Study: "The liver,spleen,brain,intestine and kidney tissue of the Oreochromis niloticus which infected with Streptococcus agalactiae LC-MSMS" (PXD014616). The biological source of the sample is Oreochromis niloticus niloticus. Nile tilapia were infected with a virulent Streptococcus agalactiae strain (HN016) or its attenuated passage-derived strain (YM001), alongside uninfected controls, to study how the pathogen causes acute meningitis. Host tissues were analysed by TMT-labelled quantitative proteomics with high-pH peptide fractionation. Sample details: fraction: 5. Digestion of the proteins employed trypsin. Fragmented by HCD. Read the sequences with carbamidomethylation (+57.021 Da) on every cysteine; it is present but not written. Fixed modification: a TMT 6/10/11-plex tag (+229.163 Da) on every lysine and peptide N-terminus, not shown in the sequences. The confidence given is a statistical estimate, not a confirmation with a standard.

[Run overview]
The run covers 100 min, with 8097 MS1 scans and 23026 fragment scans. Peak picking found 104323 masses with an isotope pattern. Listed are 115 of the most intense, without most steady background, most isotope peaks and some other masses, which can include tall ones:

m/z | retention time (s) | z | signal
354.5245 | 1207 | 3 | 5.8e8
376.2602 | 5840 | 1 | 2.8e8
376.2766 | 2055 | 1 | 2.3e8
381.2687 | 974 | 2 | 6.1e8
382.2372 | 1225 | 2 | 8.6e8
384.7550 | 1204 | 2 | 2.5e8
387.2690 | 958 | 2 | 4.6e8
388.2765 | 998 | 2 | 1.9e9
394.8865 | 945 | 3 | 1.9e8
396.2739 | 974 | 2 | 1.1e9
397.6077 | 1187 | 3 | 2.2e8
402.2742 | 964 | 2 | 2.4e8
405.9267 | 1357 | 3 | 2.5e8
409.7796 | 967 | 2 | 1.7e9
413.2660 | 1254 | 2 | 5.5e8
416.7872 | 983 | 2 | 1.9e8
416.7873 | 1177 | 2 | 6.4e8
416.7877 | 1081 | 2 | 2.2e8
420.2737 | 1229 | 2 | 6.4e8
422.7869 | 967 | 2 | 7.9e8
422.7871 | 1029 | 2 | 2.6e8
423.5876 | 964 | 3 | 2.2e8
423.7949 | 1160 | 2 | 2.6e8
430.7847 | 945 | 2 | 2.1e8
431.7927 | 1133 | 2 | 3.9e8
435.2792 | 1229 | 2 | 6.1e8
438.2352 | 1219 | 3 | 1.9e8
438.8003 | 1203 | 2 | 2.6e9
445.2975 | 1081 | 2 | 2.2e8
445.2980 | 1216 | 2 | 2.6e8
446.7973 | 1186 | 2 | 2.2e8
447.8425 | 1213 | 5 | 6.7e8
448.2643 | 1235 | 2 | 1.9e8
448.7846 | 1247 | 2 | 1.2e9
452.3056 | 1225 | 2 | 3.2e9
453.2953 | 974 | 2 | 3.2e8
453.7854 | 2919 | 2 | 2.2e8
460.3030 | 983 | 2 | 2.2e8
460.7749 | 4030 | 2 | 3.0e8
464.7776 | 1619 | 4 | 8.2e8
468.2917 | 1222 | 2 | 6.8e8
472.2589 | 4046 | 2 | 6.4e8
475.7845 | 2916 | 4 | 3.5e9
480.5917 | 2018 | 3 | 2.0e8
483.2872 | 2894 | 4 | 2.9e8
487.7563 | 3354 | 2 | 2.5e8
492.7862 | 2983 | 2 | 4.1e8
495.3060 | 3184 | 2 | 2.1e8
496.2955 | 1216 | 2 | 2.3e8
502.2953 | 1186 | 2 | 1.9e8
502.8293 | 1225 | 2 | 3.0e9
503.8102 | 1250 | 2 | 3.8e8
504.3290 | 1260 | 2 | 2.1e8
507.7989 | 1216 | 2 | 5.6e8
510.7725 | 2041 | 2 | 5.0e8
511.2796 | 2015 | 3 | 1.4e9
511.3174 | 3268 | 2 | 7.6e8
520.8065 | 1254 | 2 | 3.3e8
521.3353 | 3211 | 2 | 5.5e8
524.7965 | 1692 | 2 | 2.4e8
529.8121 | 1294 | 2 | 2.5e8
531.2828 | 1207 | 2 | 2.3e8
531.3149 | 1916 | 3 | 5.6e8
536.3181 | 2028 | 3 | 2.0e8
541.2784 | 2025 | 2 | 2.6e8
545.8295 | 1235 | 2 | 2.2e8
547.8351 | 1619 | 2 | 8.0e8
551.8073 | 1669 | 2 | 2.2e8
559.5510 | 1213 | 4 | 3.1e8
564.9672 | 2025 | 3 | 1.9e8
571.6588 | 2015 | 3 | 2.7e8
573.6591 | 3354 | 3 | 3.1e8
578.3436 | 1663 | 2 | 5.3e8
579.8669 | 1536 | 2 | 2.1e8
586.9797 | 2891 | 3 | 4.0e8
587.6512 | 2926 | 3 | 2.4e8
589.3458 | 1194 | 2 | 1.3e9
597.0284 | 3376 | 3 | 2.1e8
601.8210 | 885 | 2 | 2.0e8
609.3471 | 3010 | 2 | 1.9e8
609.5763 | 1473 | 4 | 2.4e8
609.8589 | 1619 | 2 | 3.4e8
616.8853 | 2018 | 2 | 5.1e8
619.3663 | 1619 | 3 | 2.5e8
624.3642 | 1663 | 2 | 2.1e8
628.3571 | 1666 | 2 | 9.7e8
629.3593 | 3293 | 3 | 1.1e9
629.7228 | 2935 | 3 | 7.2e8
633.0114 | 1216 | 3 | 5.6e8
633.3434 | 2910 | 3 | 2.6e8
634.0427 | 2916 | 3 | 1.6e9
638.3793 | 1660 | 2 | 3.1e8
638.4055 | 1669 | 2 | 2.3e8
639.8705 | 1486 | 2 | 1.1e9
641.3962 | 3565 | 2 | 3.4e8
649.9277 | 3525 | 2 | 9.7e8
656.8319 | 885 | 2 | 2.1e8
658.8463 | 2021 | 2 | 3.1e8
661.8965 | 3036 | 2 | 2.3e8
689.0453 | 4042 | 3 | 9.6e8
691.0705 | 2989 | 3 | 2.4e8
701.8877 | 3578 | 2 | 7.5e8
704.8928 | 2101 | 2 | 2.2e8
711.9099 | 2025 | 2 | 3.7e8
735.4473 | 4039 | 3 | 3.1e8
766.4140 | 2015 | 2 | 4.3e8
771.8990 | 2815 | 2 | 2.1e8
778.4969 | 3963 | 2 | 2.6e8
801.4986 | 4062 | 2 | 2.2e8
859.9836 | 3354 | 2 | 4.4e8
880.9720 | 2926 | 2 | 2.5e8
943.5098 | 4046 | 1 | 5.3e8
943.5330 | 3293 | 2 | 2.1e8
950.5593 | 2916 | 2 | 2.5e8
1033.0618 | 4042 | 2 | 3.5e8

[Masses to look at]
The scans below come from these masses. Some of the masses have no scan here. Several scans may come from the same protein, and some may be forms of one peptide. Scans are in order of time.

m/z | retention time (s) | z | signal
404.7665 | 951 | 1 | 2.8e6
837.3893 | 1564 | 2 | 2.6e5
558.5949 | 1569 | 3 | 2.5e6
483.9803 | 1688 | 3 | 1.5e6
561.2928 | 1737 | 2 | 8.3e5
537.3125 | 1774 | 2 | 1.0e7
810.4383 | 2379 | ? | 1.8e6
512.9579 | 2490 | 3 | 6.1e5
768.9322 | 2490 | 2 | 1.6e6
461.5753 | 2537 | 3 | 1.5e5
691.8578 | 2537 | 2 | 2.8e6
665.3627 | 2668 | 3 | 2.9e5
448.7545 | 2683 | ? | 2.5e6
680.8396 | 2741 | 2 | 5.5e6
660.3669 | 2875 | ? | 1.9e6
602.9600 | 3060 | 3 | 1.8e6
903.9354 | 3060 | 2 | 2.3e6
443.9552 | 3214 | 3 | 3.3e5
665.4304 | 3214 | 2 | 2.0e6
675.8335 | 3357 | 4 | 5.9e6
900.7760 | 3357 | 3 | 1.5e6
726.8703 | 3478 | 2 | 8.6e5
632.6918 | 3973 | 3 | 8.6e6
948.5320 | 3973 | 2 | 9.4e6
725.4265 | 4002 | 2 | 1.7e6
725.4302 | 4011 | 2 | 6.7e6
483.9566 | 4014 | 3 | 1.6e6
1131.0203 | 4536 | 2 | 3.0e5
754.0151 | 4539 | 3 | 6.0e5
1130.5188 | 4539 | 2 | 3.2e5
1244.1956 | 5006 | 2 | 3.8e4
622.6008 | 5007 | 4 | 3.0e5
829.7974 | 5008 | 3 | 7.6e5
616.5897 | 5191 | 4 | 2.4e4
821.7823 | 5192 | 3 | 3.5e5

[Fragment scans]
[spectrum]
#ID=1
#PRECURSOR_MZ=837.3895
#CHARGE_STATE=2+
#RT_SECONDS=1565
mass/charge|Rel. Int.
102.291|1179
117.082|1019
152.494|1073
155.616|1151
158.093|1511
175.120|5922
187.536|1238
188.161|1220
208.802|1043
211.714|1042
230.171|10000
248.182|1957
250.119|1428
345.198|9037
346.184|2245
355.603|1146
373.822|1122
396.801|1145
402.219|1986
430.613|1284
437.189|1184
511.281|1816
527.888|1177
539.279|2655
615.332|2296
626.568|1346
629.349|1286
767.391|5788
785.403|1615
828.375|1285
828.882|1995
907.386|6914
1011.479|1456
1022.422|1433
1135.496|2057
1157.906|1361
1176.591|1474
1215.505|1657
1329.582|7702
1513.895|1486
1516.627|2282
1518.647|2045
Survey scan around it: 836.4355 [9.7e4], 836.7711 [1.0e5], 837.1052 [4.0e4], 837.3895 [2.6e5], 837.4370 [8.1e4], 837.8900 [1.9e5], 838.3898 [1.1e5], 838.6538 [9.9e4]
Peptide call: DGHLDCQCIGGGR
Probability: 0.99
Interpreted peaks: y1-NH3 (158.09) | y1 (175.12) | whole tag (230.17) | b1 (345.20) | y4 (346.18) | b2 (402.22) | a3 (511.28) | b3 (539.28) | b5 (767.39) | prec-H2O++ (828.38) | prec-NH3++ (828.88) | y8 (907.39) | y9 (1022.42) | y10 (1135.50) | b8 (1215.51) | y12 (1329.58)

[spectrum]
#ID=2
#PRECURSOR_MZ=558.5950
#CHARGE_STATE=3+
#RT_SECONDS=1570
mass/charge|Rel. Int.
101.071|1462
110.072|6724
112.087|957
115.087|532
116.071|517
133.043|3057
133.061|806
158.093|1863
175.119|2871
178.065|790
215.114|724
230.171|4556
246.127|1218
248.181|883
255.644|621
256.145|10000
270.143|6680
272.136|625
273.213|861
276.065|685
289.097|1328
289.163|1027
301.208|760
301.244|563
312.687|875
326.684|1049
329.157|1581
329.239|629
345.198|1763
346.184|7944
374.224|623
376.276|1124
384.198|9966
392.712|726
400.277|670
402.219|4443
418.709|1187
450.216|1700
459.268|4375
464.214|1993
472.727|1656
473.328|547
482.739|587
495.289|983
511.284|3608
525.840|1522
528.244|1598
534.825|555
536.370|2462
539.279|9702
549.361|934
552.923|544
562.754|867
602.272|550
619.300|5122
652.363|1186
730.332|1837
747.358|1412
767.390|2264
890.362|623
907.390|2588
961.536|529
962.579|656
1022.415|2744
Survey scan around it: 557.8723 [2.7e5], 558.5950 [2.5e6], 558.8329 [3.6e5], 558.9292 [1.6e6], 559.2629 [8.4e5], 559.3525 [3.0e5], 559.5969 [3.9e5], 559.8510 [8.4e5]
Same neutral mass as scan 1, in a different charge state and at about the same time. Recurring here: that scan's b1, b2, b3, b5, y1, y4, y8 and y9.
Peptide call: DGHLDCQCIGGGR
Probability: 0.99
Interpreted peaks: immonium Q (101.07) | immonium H (110.07) | immonium R-NH3 (112.09) | immonium C(cam) (133.04) | y1-NH3 (158.09) | y1 (175.12) | y2-NH3 (215.11) | whole tag (230.17) | b3++ (270.14) | y3-NH3 (272.14) | int. DC (276.07) | int. CQ (289.10) | y3 (289.16) | b4++ (326.68) | y4-NH3 (329.16) | b1 (345.20) | y4 (346.18) | a2 (374.22) | b5++ (384.20) | b2 (402.22) | y5 (459.27) | b6++ (464.21) | a3 (511.28) | b7++ (528.24) | b3 (539.28) | prec-NH3+++ (552.92) | y6-NH3 (602.27) | y6 (619.30) | b4 (652.36) | y7-NH3 (730.33) | y7 (747.36) | b5 (767.39) | y8-NH3 (890.36) | y8 (907.39) | y9 (1022.42)

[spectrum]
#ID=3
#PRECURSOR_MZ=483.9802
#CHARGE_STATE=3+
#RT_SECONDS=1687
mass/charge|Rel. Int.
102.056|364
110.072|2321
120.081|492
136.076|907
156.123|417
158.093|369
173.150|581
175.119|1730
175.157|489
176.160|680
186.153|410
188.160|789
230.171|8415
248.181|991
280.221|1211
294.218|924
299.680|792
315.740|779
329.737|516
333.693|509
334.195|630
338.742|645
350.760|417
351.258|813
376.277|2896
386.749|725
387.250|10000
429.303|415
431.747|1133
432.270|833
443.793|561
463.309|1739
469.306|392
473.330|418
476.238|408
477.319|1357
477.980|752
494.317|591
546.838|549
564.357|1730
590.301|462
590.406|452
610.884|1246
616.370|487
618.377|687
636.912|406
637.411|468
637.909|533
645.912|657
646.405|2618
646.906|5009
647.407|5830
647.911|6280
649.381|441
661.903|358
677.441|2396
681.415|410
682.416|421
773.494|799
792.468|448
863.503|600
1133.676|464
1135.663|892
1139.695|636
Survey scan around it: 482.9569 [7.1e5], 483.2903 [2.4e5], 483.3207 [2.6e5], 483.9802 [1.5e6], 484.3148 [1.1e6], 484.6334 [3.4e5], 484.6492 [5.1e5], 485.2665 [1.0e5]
Peptide call: KADITSK
Probability: 0.99
Interpreted peaks: whole tag (230.17) | b1++ (294.22) | b2++ (329.74) | y1 (376.28) | b3++ (387.25) | b4++ (443.79) | y2 (463.31) | prec-H2O+++ (477.98) | b5++ (494.32) | y3 (564.36) | y4 (677.44) | b3 (773.49) | y5 (792.47) | y6 (863.50)

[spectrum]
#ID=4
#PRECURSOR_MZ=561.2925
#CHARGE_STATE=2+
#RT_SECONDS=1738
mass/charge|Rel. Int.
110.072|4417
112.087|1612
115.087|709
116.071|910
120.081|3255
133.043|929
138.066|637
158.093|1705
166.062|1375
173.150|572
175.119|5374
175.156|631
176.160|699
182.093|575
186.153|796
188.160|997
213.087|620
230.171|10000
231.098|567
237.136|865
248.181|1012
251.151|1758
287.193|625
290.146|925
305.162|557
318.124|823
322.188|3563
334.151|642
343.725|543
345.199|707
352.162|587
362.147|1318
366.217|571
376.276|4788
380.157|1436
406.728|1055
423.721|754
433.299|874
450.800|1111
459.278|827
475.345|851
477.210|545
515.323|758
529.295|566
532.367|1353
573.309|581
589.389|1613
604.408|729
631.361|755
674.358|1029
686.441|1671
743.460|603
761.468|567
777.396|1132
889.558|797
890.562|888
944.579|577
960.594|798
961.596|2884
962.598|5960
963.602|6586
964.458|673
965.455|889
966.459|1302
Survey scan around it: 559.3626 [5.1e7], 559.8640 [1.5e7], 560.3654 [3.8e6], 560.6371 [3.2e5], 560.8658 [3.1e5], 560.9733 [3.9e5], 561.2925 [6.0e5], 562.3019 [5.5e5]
Peptide call: DVETICR
Probability: 0.45
Interpreted peaks: immonium R-NH3 (112.09) | immonium C(cam) (133.04) | y1-NH3 (158.09) | y1 (175.12) | whole tag (230.17) | y2-NH3 (318.12) | b1 (345.20) | b3 (573.31) | b4 (674.36) | y6 (777.40)

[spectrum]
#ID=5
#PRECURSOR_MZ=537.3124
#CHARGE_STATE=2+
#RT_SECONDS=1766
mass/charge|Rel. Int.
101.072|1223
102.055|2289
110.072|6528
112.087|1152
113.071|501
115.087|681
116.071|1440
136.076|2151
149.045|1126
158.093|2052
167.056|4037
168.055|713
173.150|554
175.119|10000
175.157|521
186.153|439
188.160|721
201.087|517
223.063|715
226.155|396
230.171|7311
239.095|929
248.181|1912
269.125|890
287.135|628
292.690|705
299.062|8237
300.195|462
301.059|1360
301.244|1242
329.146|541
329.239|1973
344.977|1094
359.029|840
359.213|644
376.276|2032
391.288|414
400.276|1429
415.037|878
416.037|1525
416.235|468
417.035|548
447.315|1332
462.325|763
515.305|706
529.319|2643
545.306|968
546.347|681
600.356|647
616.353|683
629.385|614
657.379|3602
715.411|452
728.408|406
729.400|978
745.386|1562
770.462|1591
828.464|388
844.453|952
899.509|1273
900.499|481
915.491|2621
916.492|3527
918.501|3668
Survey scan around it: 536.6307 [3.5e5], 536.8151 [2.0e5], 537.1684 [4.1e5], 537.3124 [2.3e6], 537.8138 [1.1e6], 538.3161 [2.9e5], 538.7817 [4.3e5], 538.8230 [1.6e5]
Peptide call: VAEQLER
Probability: 0.98
Interpreted peaks: immonium Q (101.07) | immonium E (102.06) | immonium R-NH3 (112.09) | y1-NH3 (158.09) | y1 (175.12) | whole tag (230.17) | y2-NH3 (287.14) | a1 (301.24) | int. AEQ (329.15) | b1 (329.24) | b2 (400.28) | b3 (529.32) | y4 (545.31) | a4 (629.39) | b4 (657.38) | y6 (745.39) | b5 (770.46) | b6 (899.51)

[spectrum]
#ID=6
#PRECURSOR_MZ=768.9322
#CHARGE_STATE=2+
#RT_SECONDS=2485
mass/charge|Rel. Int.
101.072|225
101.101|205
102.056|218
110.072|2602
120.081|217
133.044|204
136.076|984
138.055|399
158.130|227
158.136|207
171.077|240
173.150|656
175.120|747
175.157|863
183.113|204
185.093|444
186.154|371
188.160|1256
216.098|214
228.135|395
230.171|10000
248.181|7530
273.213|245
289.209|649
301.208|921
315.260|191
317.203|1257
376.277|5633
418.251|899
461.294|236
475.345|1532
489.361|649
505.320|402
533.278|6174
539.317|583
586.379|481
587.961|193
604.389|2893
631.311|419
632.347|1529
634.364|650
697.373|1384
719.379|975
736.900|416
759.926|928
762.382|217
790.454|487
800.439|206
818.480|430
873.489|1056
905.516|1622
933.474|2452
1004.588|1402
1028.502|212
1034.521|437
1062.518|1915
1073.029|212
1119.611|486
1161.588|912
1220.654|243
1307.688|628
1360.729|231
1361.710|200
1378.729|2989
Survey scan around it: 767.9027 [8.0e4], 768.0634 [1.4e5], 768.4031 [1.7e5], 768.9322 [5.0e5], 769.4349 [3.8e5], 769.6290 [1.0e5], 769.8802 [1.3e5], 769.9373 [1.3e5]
Peptide call: STDVSVDEVK
Probability: 0.99
Interpreted peaks: immonium E (102.06) | whole tag (230.17) | a1 (289.21) | b1 (317.20) | y1 (376.28) | b2 (418.25) | y2 (475.35) | b3 (533.28) | y3-H2O (586.38) | y3 (604.39) | b4 (632.35) | b5 (719.38) | prec-H2O++ (759.93) | b6-H2O (800.44) | y5 (818.48) | y6 (905.52) | b7 (933.47) | y7 (1004.59) | a8 (1034.52) | b8 (1062.52) | y8 (1119.61) | b9 (1161.59) | y9 (1220.65)

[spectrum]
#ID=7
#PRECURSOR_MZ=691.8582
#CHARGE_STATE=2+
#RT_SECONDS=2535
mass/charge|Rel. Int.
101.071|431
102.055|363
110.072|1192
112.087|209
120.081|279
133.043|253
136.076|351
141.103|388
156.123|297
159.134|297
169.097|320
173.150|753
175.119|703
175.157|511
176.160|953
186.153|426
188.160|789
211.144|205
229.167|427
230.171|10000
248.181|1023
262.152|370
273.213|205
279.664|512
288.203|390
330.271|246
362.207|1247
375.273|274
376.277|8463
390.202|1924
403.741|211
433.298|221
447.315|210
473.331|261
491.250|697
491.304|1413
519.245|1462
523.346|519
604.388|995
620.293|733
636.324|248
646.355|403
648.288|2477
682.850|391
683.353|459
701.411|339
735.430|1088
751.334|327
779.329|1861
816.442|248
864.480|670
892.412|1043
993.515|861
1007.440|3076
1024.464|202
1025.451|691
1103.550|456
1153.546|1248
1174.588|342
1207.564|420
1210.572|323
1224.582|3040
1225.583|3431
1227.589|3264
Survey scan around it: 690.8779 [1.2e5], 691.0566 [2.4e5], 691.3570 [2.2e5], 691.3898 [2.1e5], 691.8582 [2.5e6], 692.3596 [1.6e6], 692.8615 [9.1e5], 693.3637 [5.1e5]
Peptide call: CEEMLDK
Probability: 0.99
Interpreted peaks: immonium E (102.06) | immonium C(cam) (133.04) | whole tag (230.17) | a1 (362.21) | y1 (376.28) | b1 (390.20) | a2 (491.25) | y2 (491.30) | b2 (519.25) | y3 (604.39) | a3 (620.29) | b3 (648.29) | prec-H2O++ (682.85) | prec-H2O++ isotope (683.35) | y4 (735.43) | a4 (751.33) | b4 (779.33) | y5 (864.48) | b5 (892.41) | y6 (993.52) | b6 (1007.44)

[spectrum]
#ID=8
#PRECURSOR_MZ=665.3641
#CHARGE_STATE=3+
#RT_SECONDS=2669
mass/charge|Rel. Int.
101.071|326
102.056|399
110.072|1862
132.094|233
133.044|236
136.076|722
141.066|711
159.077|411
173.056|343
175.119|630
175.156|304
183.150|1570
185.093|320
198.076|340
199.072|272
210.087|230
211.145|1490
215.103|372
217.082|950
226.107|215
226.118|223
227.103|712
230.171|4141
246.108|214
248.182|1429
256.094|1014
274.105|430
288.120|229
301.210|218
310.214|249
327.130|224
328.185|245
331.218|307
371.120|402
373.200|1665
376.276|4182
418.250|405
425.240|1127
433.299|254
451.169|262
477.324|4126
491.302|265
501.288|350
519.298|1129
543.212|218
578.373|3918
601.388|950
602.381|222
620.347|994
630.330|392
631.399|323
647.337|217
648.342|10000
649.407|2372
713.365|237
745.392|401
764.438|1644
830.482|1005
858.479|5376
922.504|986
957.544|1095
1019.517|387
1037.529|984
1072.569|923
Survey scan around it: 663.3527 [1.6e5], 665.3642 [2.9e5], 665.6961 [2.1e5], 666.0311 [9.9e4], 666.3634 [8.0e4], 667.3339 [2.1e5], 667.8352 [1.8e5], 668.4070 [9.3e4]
Peptide call: TSTEPLVN(+0.98)GTDATTK
Probability: 0.90
Interpreted peaks: immonium E (102.06) | int. GT-H2O (141.07) | int. GT (159.08) | int. N(+0.98)G (173.06) | int. PL-CO (183.15) | int. TD-H2O (199.07) | int. PL (211.15) | int. VN(+0.98) (215.10) | int. TD (217.08) | int. EP (227.10) | whole tag (230.17) | int. N(+0.98)GT-H2O (256.09) | int. N(+0.98)GT (274.11) | int. TDA (288.12) | int. PLV (310.21) | int. LVN(+0.98) (328.19) | b1 (331.22) | y1 (376.28) | b2 (418.25) | int. PLVN(+0.98) (425.24) | y2 (477.32) | a3 (491.30) | b3-H2O (501.29) | b3 (519.30) | y3 (578.37) | a4 (620.35) | b4-H2O (630.33) | y4-H2O (631.40) | b4 (648.34) | y4 (649.41) | b5 (745.39) | y5 (764.44) | a6 (830.48) | b6 (858.48) | y7 (922.50) | b7 (957.54) | y8-H2O (1019.52) | y8 (1037.53) | b8 (1072.57)

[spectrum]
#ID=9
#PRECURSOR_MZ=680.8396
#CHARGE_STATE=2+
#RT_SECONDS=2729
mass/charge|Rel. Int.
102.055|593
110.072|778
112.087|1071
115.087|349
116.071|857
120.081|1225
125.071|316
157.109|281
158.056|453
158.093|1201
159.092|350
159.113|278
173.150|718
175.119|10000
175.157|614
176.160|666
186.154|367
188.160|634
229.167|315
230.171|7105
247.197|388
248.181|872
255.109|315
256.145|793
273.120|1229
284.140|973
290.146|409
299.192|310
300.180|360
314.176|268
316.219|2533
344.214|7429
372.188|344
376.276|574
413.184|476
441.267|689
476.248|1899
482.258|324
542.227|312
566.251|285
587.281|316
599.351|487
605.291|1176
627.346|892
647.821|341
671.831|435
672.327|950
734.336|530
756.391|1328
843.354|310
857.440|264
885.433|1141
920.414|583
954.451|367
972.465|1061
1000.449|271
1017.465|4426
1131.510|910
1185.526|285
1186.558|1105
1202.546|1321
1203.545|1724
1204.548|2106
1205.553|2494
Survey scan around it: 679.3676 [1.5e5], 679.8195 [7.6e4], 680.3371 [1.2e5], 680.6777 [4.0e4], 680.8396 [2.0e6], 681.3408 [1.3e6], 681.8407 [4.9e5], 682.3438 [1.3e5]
Peptide call: NPWEESVDR
Probability: 0.99
Interpreted peaks: immonium E (102.06) | immonium R-NH3 (112.09) | y1-H2O (157.11) | y1-NH3 (158.09) | immonium W (159.09) | y1 (175.12) | whole tag (230.17) | int. PW-CO (256.15) | y2-NH3 (273.12) | int. PW (284.14) | y2 (290.15) | a1 (316.22) | b1 (344.21) | y3-NH3 (372.19) | int. PWE (413.18) | b2 (441.27) | y4 (476.25) | int. PWEE (542.23) | y5-H2O (587.28) | a3 (599.35) | y5 (605.29) | b3 (627.35) | prec-H2O++ (671.83) | prec-NH3++ (672.33) | y6 (734.34) | b4 (756.39) | a5 (857.44) | b5 (885.43) | y7 (920.41) | b6-H2O (954.45) | b6 (972.47) | y8-NH3 (1000.45) | y8 (1017.47) | b8 (1186.56)

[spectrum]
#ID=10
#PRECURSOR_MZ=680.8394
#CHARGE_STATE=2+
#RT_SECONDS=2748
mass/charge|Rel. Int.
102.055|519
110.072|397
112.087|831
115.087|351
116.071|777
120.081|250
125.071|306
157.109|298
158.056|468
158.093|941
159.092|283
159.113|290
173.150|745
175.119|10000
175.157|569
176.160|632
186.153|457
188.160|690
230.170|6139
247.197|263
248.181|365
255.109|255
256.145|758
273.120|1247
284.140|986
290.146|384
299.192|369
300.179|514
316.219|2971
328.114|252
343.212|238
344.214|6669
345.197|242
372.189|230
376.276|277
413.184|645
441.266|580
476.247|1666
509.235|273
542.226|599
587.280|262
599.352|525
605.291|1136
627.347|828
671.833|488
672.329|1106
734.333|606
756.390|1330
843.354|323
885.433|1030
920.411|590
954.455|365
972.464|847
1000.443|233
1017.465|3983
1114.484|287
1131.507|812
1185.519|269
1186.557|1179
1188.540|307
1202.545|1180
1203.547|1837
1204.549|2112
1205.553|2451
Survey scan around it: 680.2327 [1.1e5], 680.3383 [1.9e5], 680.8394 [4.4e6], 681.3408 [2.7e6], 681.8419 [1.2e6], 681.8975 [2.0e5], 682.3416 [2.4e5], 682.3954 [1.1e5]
The same precursor as scan 9 and at about the same time. Shared peaks include scan 9's b8, y1, y2, y4, y5, y6, y7 and y8.
Peptide call: NPWEESVDR
Probability: 0.99
Interpreted peaks: immonium E (102.06) | immonium R-NH3 (112.09) | y1-H2O (157.11) | y1-NH3 (158.09) | immonium W (159.09) | y1 (175.12) | whole tag (230.17) | int. PW-CO (256.15) | y2-NH3 (273.12) | int. PW (284.14) | y2 (290.15) | a1 (316.22) | b1 (344.21) | y3-NH3 (372.19) | int. PWE (413.18) | b2 (441.27) | y4 (476.25) | y8++ (509.24) | int. PWEE (542.23) | y5-H2O (587.28) | a3 (599.35) | y5 (605.29) | b3 (627.35) | prec-H2O++ (671.83) | prec-NH3++ (672.33) | y6 (734.33) | b4 (756.39) | b5 (885.43) | y7 (920.41) | b6-H2O (954.46) | b6 (972.46) | y8-NH3 (1000.44) | y8 (1017.47) | b8 (1186.56)

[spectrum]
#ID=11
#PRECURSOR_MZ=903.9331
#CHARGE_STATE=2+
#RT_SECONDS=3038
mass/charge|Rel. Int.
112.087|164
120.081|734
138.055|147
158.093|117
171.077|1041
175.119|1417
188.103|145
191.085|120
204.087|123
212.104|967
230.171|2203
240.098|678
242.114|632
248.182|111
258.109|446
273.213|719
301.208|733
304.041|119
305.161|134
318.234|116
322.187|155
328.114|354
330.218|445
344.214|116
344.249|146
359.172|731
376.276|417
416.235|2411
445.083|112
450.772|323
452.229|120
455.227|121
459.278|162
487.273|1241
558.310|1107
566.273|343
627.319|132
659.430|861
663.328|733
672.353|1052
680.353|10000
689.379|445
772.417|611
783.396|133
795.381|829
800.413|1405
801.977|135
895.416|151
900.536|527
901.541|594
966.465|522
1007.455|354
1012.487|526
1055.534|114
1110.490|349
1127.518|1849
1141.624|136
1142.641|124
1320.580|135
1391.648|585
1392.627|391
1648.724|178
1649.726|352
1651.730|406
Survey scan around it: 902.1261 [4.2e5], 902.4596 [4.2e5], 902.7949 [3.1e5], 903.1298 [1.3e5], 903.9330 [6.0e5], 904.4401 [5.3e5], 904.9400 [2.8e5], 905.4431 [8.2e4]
Peptide call: ADAANQPDDPNFFR
Probability: 0.99
Interpreted peaks: immonium R-NH3 (112.09) | immonium F (120.08) | y1-NH3 (158.09) | y1 (175.12) | int. PN (212.10) | whole tag (230.17) | int. DAA (258.11) | a1 (273.21) | b1 (301.21) | y2-NH3 (305.16) | y2 (322.19) | int. PDD (328.11) | int. PNF (359.17) | b2 (416.24) | y3-NH3 (452.23) | a3 (459.28) | b3 (487.27) | b4 (558.31) | y4-NH3 (566.27) | y5-NH3 (663.33) | b5 (672.35) | y5 (680.35) | a6 (772.42) | y6 (795.38) | b6 (800.41) | prec-NH3++ (895.42) | y8 (1007.46) | b8 (1012.49) | b9-NH3 (1110.49) | b9 (1127.52) | y12 (1391.65)

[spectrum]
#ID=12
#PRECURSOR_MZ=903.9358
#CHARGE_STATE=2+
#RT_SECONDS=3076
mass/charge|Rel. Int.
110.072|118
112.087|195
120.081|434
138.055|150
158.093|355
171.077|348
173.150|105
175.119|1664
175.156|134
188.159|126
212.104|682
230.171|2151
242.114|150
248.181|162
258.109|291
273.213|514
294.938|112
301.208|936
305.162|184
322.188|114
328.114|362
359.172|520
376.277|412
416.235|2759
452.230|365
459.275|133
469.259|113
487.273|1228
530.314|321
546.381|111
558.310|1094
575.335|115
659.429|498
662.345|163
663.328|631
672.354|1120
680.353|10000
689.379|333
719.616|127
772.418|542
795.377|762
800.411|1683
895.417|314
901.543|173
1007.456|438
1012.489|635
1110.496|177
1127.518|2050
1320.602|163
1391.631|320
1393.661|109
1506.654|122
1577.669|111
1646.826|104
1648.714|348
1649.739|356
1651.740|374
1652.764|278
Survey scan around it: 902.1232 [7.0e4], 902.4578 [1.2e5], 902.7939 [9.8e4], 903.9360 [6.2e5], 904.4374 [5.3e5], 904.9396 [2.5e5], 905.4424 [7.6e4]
Same precursor as scan 11. Shared peaks include scan 11's b8, b9, y1, y2, y5, y6, y8 and y12.
Peptide call: ADAANQPDDPNFFR
Probability: 0.99
Interpreted peaks: immonium R-NH3 (112.09) | immonium F (120.08) | y1-NH3 (158.09) | y1 (175.12) | int. PN (212.10) | whole tag (230.17) | int. DAA (258.11) | a1 (273.21) | b1 (301.21) | y2-NH3 (305.16) | y2 (322.19) | int. PDD (328.11) | int. PNF (359.17) | b2 (416.24) | y3-NH3 (452.23) | a3 (459.28) | y3 (469.26) | b3 (487.27) | a4 (530.31) | b4 (558.31) | y5-NH3 (663.33) | b5 (672.35) | y5 (680.35) | a6 (772.42) | y6 (795.38) | b6 (800.41) | prec-NH3++ (895.42) | y8 (1007.46) | b8 (1012.49) | b9-NH3 (1110.50) | b9 (1127.52) | y11 (1320.60) | y12 (1391.63) | y13 (1506.65)

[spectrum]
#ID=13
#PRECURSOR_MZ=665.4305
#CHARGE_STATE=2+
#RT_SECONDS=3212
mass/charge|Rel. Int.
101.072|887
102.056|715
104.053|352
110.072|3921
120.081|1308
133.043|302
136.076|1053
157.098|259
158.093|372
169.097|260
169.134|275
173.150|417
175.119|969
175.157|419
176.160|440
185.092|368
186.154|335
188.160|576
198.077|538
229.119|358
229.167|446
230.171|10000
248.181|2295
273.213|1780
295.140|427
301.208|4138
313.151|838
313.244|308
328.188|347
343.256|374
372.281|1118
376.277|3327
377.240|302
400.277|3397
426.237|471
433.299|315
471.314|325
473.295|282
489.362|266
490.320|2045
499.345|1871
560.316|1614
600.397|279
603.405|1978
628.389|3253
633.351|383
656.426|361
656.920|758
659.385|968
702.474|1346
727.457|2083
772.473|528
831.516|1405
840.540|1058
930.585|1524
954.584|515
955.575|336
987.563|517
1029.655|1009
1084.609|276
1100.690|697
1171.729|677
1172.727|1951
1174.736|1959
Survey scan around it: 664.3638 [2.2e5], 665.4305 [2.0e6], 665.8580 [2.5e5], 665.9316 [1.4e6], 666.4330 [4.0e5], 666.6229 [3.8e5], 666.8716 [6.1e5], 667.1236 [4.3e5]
Peptide call: AVVEVLNK
Probability: 0.99
Interpreted peaks: immonium E (102.06) | int. VE (229.12) | whole tag (230.17) | a1 (273.21) | b1 (301.21) | int. VVE (328.19) | a2 (372.28) | y1 (376.28) | b2 (400.28) | y2-NH3 (473.30) | y2 (490.32) | b3 (499.35) | a4 (600.40) | y3 (603.41) | b4 (628.39) | prec-H2O++ (656.43) | prec-NH3++ (656.92) | y4 (702.47) | b5 (727.46) | y5 (831.52) | b6 (840.54) | y6 (930.59) | b7 (954.58) | y7 (1029.66)

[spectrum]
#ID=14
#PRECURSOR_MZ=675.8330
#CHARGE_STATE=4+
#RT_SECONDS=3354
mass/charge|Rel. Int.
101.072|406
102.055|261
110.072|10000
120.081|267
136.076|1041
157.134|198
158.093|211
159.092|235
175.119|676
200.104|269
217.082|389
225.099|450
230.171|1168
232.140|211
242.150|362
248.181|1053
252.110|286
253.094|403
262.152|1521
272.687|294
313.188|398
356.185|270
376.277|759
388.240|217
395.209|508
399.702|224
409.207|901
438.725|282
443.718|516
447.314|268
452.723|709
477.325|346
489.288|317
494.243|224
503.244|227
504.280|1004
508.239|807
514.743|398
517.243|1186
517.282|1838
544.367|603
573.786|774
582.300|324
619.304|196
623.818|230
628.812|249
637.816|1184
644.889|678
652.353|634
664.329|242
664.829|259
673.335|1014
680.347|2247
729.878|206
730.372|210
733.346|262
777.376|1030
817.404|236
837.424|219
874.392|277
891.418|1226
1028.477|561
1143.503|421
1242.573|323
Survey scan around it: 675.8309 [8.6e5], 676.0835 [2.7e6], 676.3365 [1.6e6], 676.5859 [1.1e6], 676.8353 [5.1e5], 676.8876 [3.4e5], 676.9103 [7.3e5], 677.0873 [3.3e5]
Peptide call: GTEYHSELQAIVDHNTGDLESR
Probability: 0.99
Interpreted peaks: immonium Q (101.07) | immonium E (102.06) | immonium H (110.07) | immonium Y (136.08) | y1-NH3 (158.09) | y1 (175.12) | int. QA (200.10) | int. SE (217.08) | int. HS (225.10) | whole tag (230.17) | int. LQ (242.15) | int. HN (252.11) | int. DH (253.09) | y2 (262.15) | int. LQA (313.19) | b2 (388.24) | b5++ (409.21) | b6-H2O++ (443.72) | b6++ (452.72) | a3 (489.29) | y4 (504.28) | b7-H2O++ (508.24) | y9++ (514.74) | b7++ (517.24) | b3 (517.28) | b8++ (573.79) | y5 (619.30) | b9-H2O++ (628.81) | b9++ (637.82) | a4 (652.35) | b10-H2O++ (664.33) | b10-H2O++ isotope (664.83) | b10++ (673.34) | b4 (680.35) | b11++ (729.88) | y7 (777.38) | b5 (817.40) | y8-NH3 (874.39) | y8 (891.42) | y9 (1028.48) | y10 (1143.50) | y11 (1242.57)

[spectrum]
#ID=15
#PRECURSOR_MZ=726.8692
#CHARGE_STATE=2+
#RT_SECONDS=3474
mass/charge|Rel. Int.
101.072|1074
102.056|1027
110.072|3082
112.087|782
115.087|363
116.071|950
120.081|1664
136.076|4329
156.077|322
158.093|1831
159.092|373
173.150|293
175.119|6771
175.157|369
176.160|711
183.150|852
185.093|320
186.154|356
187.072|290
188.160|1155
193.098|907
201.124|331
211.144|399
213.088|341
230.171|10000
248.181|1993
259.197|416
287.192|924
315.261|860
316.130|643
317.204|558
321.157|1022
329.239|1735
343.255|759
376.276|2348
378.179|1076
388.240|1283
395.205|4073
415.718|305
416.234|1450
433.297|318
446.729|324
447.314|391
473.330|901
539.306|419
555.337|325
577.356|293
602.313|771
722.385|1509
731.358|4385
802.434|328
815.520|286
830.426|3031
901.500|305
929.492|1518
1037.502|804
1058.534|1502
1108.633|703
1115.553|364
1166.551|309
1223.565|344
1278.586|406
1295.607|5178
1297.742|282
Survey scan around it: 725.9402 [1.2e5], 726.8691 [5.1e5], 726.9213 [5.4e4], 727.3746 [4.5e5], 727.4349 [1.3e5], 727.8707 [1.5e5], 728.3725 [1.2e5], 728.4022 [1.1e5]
Peptide call: GEWEVVEGYR
Probability: 0.99
Interpreted peaks: immonium E (102.06) | immonium R-NH3 (112.09) | immonium Y (136.08) | y1-NH3 (158.09) | immonium W (159.09) | y1 (175.12) | int. EG (187.07) | whole tag (230.17) | a1 (259.20) | b1 (287.19) | int. EW (316.13) | y2-NH3 (321.16) | y3-NH3 (378.18) | a2 (388.24) | y3 (395.21) | b2 (416.23) | b3 (602.31) | y6 (722.39) | b4 (731.36) | a5 (802.43) | b5 (830.43) | a6 (901.50) | b6 (929.49) | y8 (1037.50) | b7 (1058.53) | b8 (1115.55) | y9 (1166.55)

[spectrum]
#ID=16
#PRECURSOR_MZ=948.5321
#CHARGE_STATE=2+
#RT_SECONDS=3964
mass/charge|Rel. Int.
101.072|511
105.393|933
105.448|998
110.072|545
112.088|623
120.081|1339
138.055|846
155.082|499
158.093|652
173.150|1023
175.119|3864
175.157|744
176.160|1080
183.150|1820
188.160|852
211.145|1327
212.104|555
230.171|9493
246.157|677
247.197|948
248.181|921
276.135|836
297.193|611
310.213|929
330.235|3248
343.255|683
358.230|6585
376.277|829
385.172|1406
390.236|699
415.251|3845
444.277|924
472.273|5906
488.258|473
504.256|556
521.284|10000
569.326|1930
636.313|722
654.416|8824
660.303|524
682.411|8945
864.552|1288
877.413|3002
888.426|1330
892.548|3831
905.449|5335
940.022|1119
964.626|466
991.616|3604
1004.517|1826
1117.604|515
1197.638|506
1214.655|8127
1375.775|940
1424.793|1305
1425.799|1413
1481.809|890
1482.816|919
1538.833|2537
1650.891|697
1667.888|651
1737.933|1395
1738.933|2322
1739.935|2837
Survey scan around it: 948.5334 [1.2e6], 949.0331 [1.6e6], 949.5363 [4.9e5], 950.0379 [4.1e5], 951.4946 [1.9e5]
Peptide call: QGGPIPIVPTADFQAR
Probability: 0.99
Interpreted peaks: immonium Q (101.07) | immonium R-NH3 (112.09) | immonium F (120.08) | int. GP (155.08) | y1-NH3 (158.09) | y1 (175.12) | int. PI-CO (183.15) | int. PI (211.15) | int. GGP (212.10) | whole tag (230.17) | y2 (246.16) | int. FQ (276.14) | int. PIV (310.21) | a1 (330.24) | b1 (358.23) | int. PTAD (385.17) | b2 (415.25) | a3 (444.28) | b3 (472.27) | y4-NH3 (504.26) | y4 (521.28) | b4 (569.33) | y5 (636.31) | a5 (654.42) | int. PTADFQ (660.30) | b5 (682.41) | a7 (864.55) | y8-NH3 (888.43) | b7 (892.55) | y8 (905.45) | prec-NH3++ (940.02) | b8 (991.62) | y9 (1004.52) | y10 (1117.60) | y11-NH3 (1197.64) | y11 (1214.66) | b12 (1375.78) | y13 (1424.79) | y13 isotope (1425.80) | y14 (1481.81) | y14 isotope (1482.82) | y15 (1538.83)

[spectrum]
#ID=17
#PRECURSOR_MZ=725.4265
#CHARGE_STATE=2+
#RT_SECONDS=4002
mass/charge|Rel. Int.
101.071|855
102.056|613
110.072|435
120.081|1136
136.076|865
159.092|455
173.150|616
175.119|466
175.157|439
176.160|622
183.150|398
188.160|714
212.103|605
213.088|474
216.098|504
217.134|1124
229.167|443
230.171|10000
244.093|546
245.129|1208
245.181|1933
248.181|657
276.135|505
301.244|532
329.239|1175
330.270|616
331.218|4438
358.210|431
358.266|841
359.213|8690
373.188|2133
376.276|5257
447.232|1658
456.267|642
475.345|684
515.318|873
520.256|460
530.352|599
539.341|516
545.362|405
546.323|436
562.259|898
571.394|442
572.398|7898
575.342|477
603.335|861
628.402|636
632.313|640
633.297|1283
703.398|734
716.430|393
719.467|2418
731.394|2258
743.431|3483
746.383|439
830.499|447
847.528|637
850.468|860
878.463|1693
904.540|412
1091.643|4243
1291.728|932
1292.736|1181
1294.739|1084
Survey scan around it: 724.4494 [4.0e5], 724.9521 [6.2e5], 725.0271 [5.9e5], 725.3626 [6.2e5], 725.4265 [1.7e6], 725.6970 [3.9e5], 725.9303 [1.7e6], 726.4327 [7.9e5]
Peptide call: EPFQFPVK
Probability: 0.90
Interpreted peaks: immonium Q (101.07) | immonium E (102.06) | immonium F (120.08) | int. PF-CO (217.13) | whole tag (230.17) | int. PF (245.13) | int. FQ (276.14) | a1 (331.22) | y1-H2O (358.27) | b1 (359.21) | int. PFQ (373.19) | y1 (376.28) | b2 (456.27) | y2 (475.35) | int. PFQF (520.26) | y7++ (546.32) | y3 (572.40) | a3 (575.34) | b3 (603.34) | a4 (703.40) | prec-H2O++ (716.43) | y4 (719.47) | b4 (731.39) | y5-NH3 (830.50) | y5 (847.53) | a5 (850.47) | b5 (878.46) | y7 (1091.64)

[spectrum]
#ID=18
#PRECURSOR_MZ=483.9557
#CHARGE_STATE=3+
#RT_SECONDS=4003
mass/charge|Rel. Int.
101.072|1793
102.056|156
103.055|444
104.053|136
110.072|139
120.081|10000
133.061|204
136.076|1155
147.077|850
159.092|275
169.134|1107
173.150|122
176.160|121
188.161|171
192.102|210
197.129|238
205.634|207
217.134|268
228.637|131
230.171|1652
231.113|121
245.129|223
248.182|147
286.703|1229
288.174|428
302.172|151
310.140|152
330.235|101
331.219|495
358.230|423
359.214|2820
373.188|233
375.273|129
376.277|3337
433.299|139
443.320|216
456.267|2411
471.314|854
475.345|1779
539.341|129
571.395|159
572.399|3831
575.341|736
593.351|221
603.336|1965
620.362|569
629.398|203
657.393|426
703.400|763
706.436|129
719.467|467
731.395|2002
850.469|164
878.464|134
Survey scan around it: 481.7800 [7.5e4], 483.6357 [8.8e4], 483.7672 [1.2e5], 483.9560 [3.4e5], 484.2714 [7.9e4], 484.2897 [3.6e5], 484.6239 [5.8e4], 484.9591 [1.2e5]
The same neutral mass as scan 17, in a different charge state and at about the same time. Recurring here: that scan's b2, b3, b4, b5, y1, y2, y3 and y4.
Peptide call: EPFQFPVK
Probability: 0.99
Interpreted peaks: immonium Q (101.07) | immonium E (102.06) | immonium F (120.08) | int. PV-CO (169.13) | int. PV (197.13) | int. PF-CO (217.13) | whole tag (230.17) | int. PF (245.13) | y3++ (286.70) | a1 (331.22) | b1 (359.21) | int. PFQ (373.19) | y1 (376.28) | b2 (456.27) | y2 (475.35) | y3 (572.40) | a3 (575.34) | b3 (603.34) | a4 (703.40) | y4 (719.47) | b4 (731.40) | a5 (850.47) | b5 (878.46)

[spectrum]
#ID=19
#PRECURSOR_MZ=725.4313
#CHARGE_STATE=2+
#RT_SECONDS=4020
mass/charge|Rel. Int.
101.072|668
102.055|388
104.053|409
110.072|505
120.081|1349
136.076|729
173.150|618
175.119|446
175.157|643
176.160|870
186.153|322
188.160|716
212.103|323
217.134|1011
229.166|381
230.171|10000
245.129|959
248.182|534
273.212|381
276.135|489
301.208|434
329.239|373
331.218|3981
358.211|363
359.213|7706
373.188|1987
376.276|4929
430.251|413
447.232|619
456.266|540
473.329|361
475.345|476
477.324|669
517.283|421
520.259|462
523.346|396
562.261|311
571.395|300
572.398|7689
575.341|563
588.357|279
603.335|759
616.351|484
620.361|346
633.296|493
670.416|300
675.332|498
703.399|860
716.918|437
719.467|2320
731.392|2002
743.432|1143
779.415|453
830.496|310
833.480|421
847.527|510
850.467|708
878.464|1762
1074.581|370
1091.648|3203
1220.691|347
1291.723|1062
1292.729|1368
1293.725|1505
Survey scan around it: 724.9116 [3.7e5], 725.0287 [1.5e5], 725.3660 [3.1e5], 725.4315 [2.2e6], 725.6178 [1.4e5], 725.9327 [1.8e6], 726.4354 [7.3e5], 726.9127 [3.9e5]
Same neutral mass as scan 18, at another charge and at about the same time. Shared peaks include that scan's b2, b3, b4, b5, y1, y2, y3 and y4.
Peptide call: EPFQFPVK
Probability: 0.99
Interpreted peaks: immonium Q (101.07) | immonium E (102.06) | immonium F (120.08) | int. PF-CO (217.13) | whole tag (230.17) | int. PF (245.13) | int. FQ (276.14) | a1 (331.22) | b1 (359.21) | int. PFQ (373.19) | y1 (376.28) | b2 (456.27) | y2 (475.35) | int. PFQF (520.26) | y3 (572.40) | a3 (575.34) | b3 (603.34) | a4 (703.40) | prec-NH3++ (716.92) | y4 (719.47) | b4 (731.39) | y5-NH3 (830.50) | y5 (847.53) | a5 (850.47) | b5 (878.46) | b7 (1074.58) | y7 (1091.65)
Likely interfering peptide: AESVYFFK/2 at m/z 724.91, with b2 (430.25) | b3 (517.28) | y2 (523.35) | b4 (616.35) | y3 (670.42) | b5 (779.42) | y4 (833.48)

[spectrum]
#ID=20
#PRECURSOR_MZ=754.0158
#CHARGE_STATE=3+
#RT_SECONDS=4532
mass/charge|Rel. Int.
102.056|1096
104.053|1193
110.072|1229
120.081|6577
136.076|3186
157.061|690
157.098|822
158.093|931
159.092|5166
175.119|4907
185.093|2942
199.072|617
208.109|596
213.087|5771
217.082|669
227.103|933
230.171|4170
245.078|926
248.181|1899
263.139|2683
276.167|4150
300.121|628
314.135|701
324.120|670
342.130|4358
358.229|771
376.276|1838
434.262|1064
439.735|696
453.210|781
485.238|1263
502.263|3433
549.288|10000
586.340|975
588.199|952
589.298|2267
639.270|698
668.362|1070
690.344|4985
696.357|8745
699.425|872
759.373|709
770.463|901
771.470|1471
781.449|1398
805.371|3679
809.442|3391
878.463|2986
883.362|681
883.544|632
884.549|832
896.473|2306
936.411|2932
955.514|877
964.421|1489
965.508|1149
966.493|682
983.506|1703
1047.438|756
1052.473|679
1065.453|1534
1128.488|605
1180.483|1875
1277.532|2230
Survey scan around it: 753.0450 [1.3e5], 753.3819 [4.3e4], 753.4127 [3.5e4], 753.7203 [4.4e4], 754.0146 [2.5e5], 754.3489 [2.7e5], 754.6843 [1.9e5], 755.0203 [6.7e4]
Peptide call: GFDFLSSPDEMDTSPETR
Probability: 0.99
Interpreted peaks: immonium E (102.06) | immonium M (104.05) | immonium F (120.08) | int. SP-CO (157.10) | y1-NH3 (158.09) | y1 (175.12) | int. SP (185.09) | int. DT-H2O (199.07) | int. PD (213.09) | int. DT (217.08) | int. PE (227.10) | whole tag (230.17) | int. DE (245.08) | y2 (276.17) | int. SPD (300.12) | int. SPE (314.14) | int. PDE-H2O (324.12) | int. PDE (342.13) | b2 (434.26) | y4-NH3 (485.24) | y4 (502.26) | b3 (549.29) | int. PDEMD (588.20) | y5 (589.30) | y11++ (639.27) | a4 (668.36) | y6 (690.34) | b4 (696.36) | a5 (781.45) | y7 (805.37) | b5 (809.44) | b6-H2O (878.46) | b6 (896.47) | y8 (936.41) | a7 (955.51) | b7 (983.51) | y9-H2O (1047.44) | y9 (1065.45) | y10 (1180.48) | y11 (1277.53)

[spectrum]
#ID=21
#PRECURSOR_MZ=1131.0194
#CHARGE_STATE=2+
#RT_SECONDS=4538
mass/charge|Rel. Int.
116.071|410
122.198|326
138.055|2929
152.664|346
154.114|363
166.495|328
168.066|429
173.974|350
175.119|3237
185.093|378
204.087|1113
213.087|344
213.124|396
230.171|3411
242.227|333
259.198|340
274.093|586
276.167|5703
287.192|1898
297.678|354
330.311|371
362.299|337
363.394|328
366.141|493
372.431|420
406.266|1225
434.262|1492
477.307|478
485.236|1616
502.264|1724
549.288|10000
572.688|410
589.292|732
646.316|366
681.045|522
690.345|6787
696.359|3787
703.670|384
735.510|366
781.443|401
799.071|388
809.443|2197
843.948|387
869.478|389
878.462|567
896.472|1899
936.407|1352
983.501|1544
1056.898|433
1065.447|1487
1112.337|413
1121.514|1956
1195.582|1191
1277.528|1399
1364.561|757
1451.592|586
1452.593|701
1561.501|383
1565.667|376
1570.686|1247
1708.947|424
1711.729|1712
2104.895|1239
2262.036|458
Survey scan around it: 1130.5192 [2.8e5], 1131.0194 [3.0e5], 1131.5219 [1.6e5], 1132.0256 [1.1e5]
Peptide call: GFDFLSSPDEMDTSPETR as its M+1 isotope
Probability: 0.99
Interpreted peaks: y1 (175.12) | int. SP (185.09) | int. PD (213.09) | whole tag (230.17) | a1 (259.20) | y2 (276.17) | b1 (287.19) | a2 (406.27) | b2 (434.26) | y4-NH3 (485.24) | y4 (502.26) | b3 (549.29) | y5 (589.29) | y6 (690.35) | b4 (696.36) | a5 (781.44) | b5 (809.44) | b6-H2O (878.46) | b6 (896.47) | y8 (936.41) | b7 (983.50) | y9 (1065.45) | prec-H2O++ (1121.51) | b9 (1195.58) | y11 (1277.53) | y12 (1364.56) | y13 (1451.59) | y13 isotope (1452.59) | b12 (1570.69) | y15 (1711.73)

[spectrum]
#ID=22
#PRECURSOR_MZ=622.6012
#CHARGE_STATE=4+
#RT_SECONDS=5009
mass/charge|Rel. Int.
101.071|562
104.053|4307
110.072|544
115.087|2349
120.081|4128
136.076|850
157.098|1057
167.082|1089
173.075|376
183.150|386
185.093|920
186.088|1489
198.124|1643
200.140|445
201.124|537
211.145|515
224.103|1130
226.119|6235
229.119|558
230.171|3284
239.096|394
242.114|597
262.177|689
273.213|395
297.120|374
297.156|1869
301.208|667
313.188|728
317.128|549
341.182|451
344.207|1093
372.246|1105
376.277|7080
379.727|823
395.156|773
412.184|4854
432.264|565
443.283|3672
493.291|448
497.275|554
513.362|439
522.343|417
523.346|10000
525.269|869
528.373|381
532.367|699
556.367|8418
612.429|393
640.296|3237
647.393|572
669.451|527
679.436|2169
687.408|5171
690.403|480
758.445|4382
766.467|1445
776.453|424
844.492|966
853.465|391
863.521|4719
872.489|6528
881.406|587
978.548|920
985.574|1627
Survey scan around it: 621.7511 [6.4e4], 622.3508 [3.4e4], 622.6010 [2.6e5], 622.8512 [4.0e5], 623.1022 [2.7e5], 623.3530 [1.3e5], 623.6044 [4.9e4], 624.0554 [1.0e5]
Peptide call: AAALMANIPQADIDPSGVFK
Probability: 0.99
Interpreted peaks: immonium Q (101.07) | immonium M (104.05) | immonium F (120.08) | int. GV (157.10) | int. PS-H2O (167.08) | int. IP-CO (183.15) | int. PS (185.09) | int. AN (186.09) | int. PQ-CO (198.12) | int. DI-CO (201.12) | int. IP (211.15) | int. PSG-H2O (224.10) | int. PQ (226.12) | int. DI (229.12) | whole tag (230.17) | int. PSG (242.11) | y2++ (262.18) | a1 (273.21) | int. PQA (297.16) | b1 (301.21) | int. MAN (317.13) | int. PSGV (341.18) | b2 (372.25) | y1 (376.28) | int. PQAD (412.18) | y6++ (432.26) | b3 (443.28) | y2 (523.35) | int. PQADI (525.27) | a4 (528.37) | b4 (556.37) | int. PQADID (640.30) | y4 (679.44) | b5 (687.41) | b6 (758.45) | y5 (766.47) | a7 (844.49) | y6 (863.52) | b7 (872.49) | y7 (978.55) | b8 (985.57)

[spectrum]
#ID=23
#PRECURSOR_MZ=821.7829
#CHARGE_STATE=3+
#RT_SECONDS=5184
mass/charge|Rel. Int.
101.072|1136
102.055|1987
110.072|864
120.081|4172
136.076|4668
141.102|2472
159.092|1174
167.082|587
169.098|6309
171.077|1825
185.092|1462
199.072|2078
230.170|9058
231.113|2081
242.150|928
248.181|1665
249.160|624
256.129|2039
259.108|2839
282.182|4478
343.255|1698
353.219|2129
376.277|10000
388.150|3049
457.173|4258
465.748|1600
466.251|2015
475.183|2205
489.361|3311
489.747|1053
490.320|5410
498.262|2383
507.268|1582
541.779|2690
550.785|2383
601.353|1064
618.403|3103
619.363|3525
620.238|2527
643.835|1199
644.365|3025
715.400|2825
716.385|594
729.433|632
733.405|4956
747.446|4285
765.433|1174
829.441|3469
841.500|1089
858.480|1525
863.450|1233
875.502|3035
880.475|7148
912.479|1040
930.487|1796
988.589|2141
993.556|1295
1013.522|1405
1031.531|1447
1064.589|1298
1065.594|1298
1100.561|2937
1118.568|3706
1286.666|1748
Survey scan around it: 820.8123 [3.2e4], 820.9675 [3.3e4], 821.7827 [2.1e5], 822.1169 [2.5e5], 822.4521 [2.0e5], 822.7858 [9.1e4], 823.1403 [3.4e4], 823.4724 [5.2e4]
Peptide call: LWDANTTSPALAIFNENK
Probability: 0.99
Interpreted peaks: immonium E (102.06) | immonium F (120.08) | int. PA-CO (141.10) | immonium W (159.09) | int. SP-H2O (167.08) | int. PA (169.10) | int. SP (185.09) | whole tag (230.17) | int. SPA (256.13) | int. PAL (282.18) | b1 (343.26) | int. PALA (353.22) | y1 (376.28) | y2 (490.32) | y3-H2O (601.35) | y3 (619.36) | b3 (644.37) | b4 (715.40) | y4-NH3 (716.39) | y4 (733.41) | b5 (829.44) | y5-NH3 (863.45) | y5 (880.48) | b6-H2O (912.48) | b6 (930.49) | y6 (993.56) | b7-H2O (1013.52) | b7 (1031.53) | y7 (1064.59) | y7 isotope (1065.59) | b8-H2O (1100.56) | b8 (1118.57) | b10 (1286.67)

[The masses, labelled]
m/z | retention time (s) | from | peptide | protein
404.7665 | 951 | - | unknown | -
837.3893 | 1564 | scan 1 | DGHLDCQCIGGGR | PHPT1
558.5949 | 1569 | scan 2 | DGHLDCQCIGGGR | PHPT1
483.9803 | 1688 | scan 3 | KADITSK | SH3GL1
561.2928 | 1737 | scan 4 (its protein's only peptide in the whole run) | DVETICR (only a guess) | CHD7, if the peptide is right (rests on one peptide)
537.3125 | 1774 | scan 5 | VAEQLER | PHPT1
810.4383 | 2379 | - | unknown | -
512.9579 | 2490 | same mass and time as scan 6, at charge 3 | STDVSVDEVK | glud1b
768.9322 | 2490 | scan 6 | STDVSVDEVK | glud1b
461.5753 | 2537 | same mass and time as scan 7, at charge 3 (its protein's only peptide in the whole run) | CEEMLDK | MACROH2A1 (rests on one peptide)
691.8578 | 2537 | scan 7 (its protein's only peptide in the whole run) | CEEMLDK | MACROH2A1 (rests on one peptide)
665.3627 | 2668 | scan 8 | TSTEPLVN(+0.98)GTDATTK | STRN
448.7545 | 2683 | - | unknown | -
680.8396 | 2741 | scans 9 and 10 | NPWEESVDR | apoeb
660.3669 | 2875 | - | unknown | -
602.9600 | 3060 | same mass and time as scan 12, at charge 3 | ADAANQPDDPNFFR | glud1b
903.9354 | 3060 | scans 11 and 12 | ADAANQPDDPNFFR | glud1b
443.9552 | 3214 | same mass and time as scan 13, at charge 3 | AVVEVLNK | SH3GL1
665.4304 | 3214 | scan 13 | AVVEVLNK | SH3GL1
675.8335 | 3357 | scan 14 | GTEYHSELQAIVDHNTGDLESR | apoeb
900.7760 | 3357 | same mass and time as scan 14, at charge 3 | GTEYHSELQAIVDHNTGDLESR | apoeb
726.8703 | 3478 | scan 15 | GEWEVVEGYR | glud1b
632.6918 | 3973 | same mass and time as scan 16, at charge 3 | QGGPIPIVPTADFQAR | glud1b
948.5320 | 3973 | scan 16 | QGGPIPIVPTADFQAR | glud1b
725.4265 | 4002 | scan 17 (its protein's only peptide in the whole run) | EPFQFPVK | C11orf54 (rests on one peptide)
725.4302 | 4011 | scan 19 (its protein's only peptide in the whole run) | EPFQFPVK | C11orf54 (rests on one peptide)
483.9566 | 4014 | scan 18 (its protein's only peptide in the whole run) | EPFQFPVK | C11orf54 (rests on one peptide)
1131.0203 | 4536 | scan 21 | GFDFLSSPDEMDTSPETR as its M+1 isotope | STRN
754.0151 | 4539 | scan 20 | GFDFLSSPDEMDTSPETR | STRN
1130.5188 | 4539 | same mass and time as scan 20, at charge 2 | GFDFLSSPDEMDTSPETR | STRN
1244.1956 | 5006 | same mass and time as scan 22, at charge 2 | AAALMANIPQADIDPSGVFK | PHPT1
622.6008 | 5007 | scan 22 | AAALMANIPQADIDPSGVFK | PHPT1
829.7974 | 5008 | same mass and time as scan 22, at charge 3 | AAALMANIPQADIDPSGVFK | PHPT1
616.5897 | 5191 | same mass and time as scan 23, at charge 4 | LWDANTTSPALAIFNENK | STRN
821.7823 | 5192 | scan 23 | LWDANTTSPALAIFNENK | STRN

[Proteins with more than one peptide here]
- Scans 1, 2, 5 and 22: 3 peptides of 14 kDa phosphohistidine phosphatase (PHPT1, I3K5C9). These scans cover residues 7-26 and 62-81 of its 128 residues.
- Scans 3 and 13: 2 peptides of Endophilin-A (SH3GL1, A0A669BBD7). These scans cover residues 39-53 of its 369 residues.
- Scans 6, 11, 12, 15 and 16: 4 peptides of glutamate dehydrogenase [NAD(P)(+)] (glud1b, A0A669F794). These scans cover residues 39-52, 111-120, 137-146 and 465-480 of its 542 residues.
- Scans 8, 20, 21 and 23: 3 peptides of Striatin (STRN, A0A669AYY4). These scans cover residues 194-208, 281-298 and 616-633 of its 799 residues.
- Scans 9, 10 and 14: 2 peptides of Apolipoprotein Eb (apoeb, I3KGU8). These scans cover residues 41-49 and 132-153 of its 288 residues.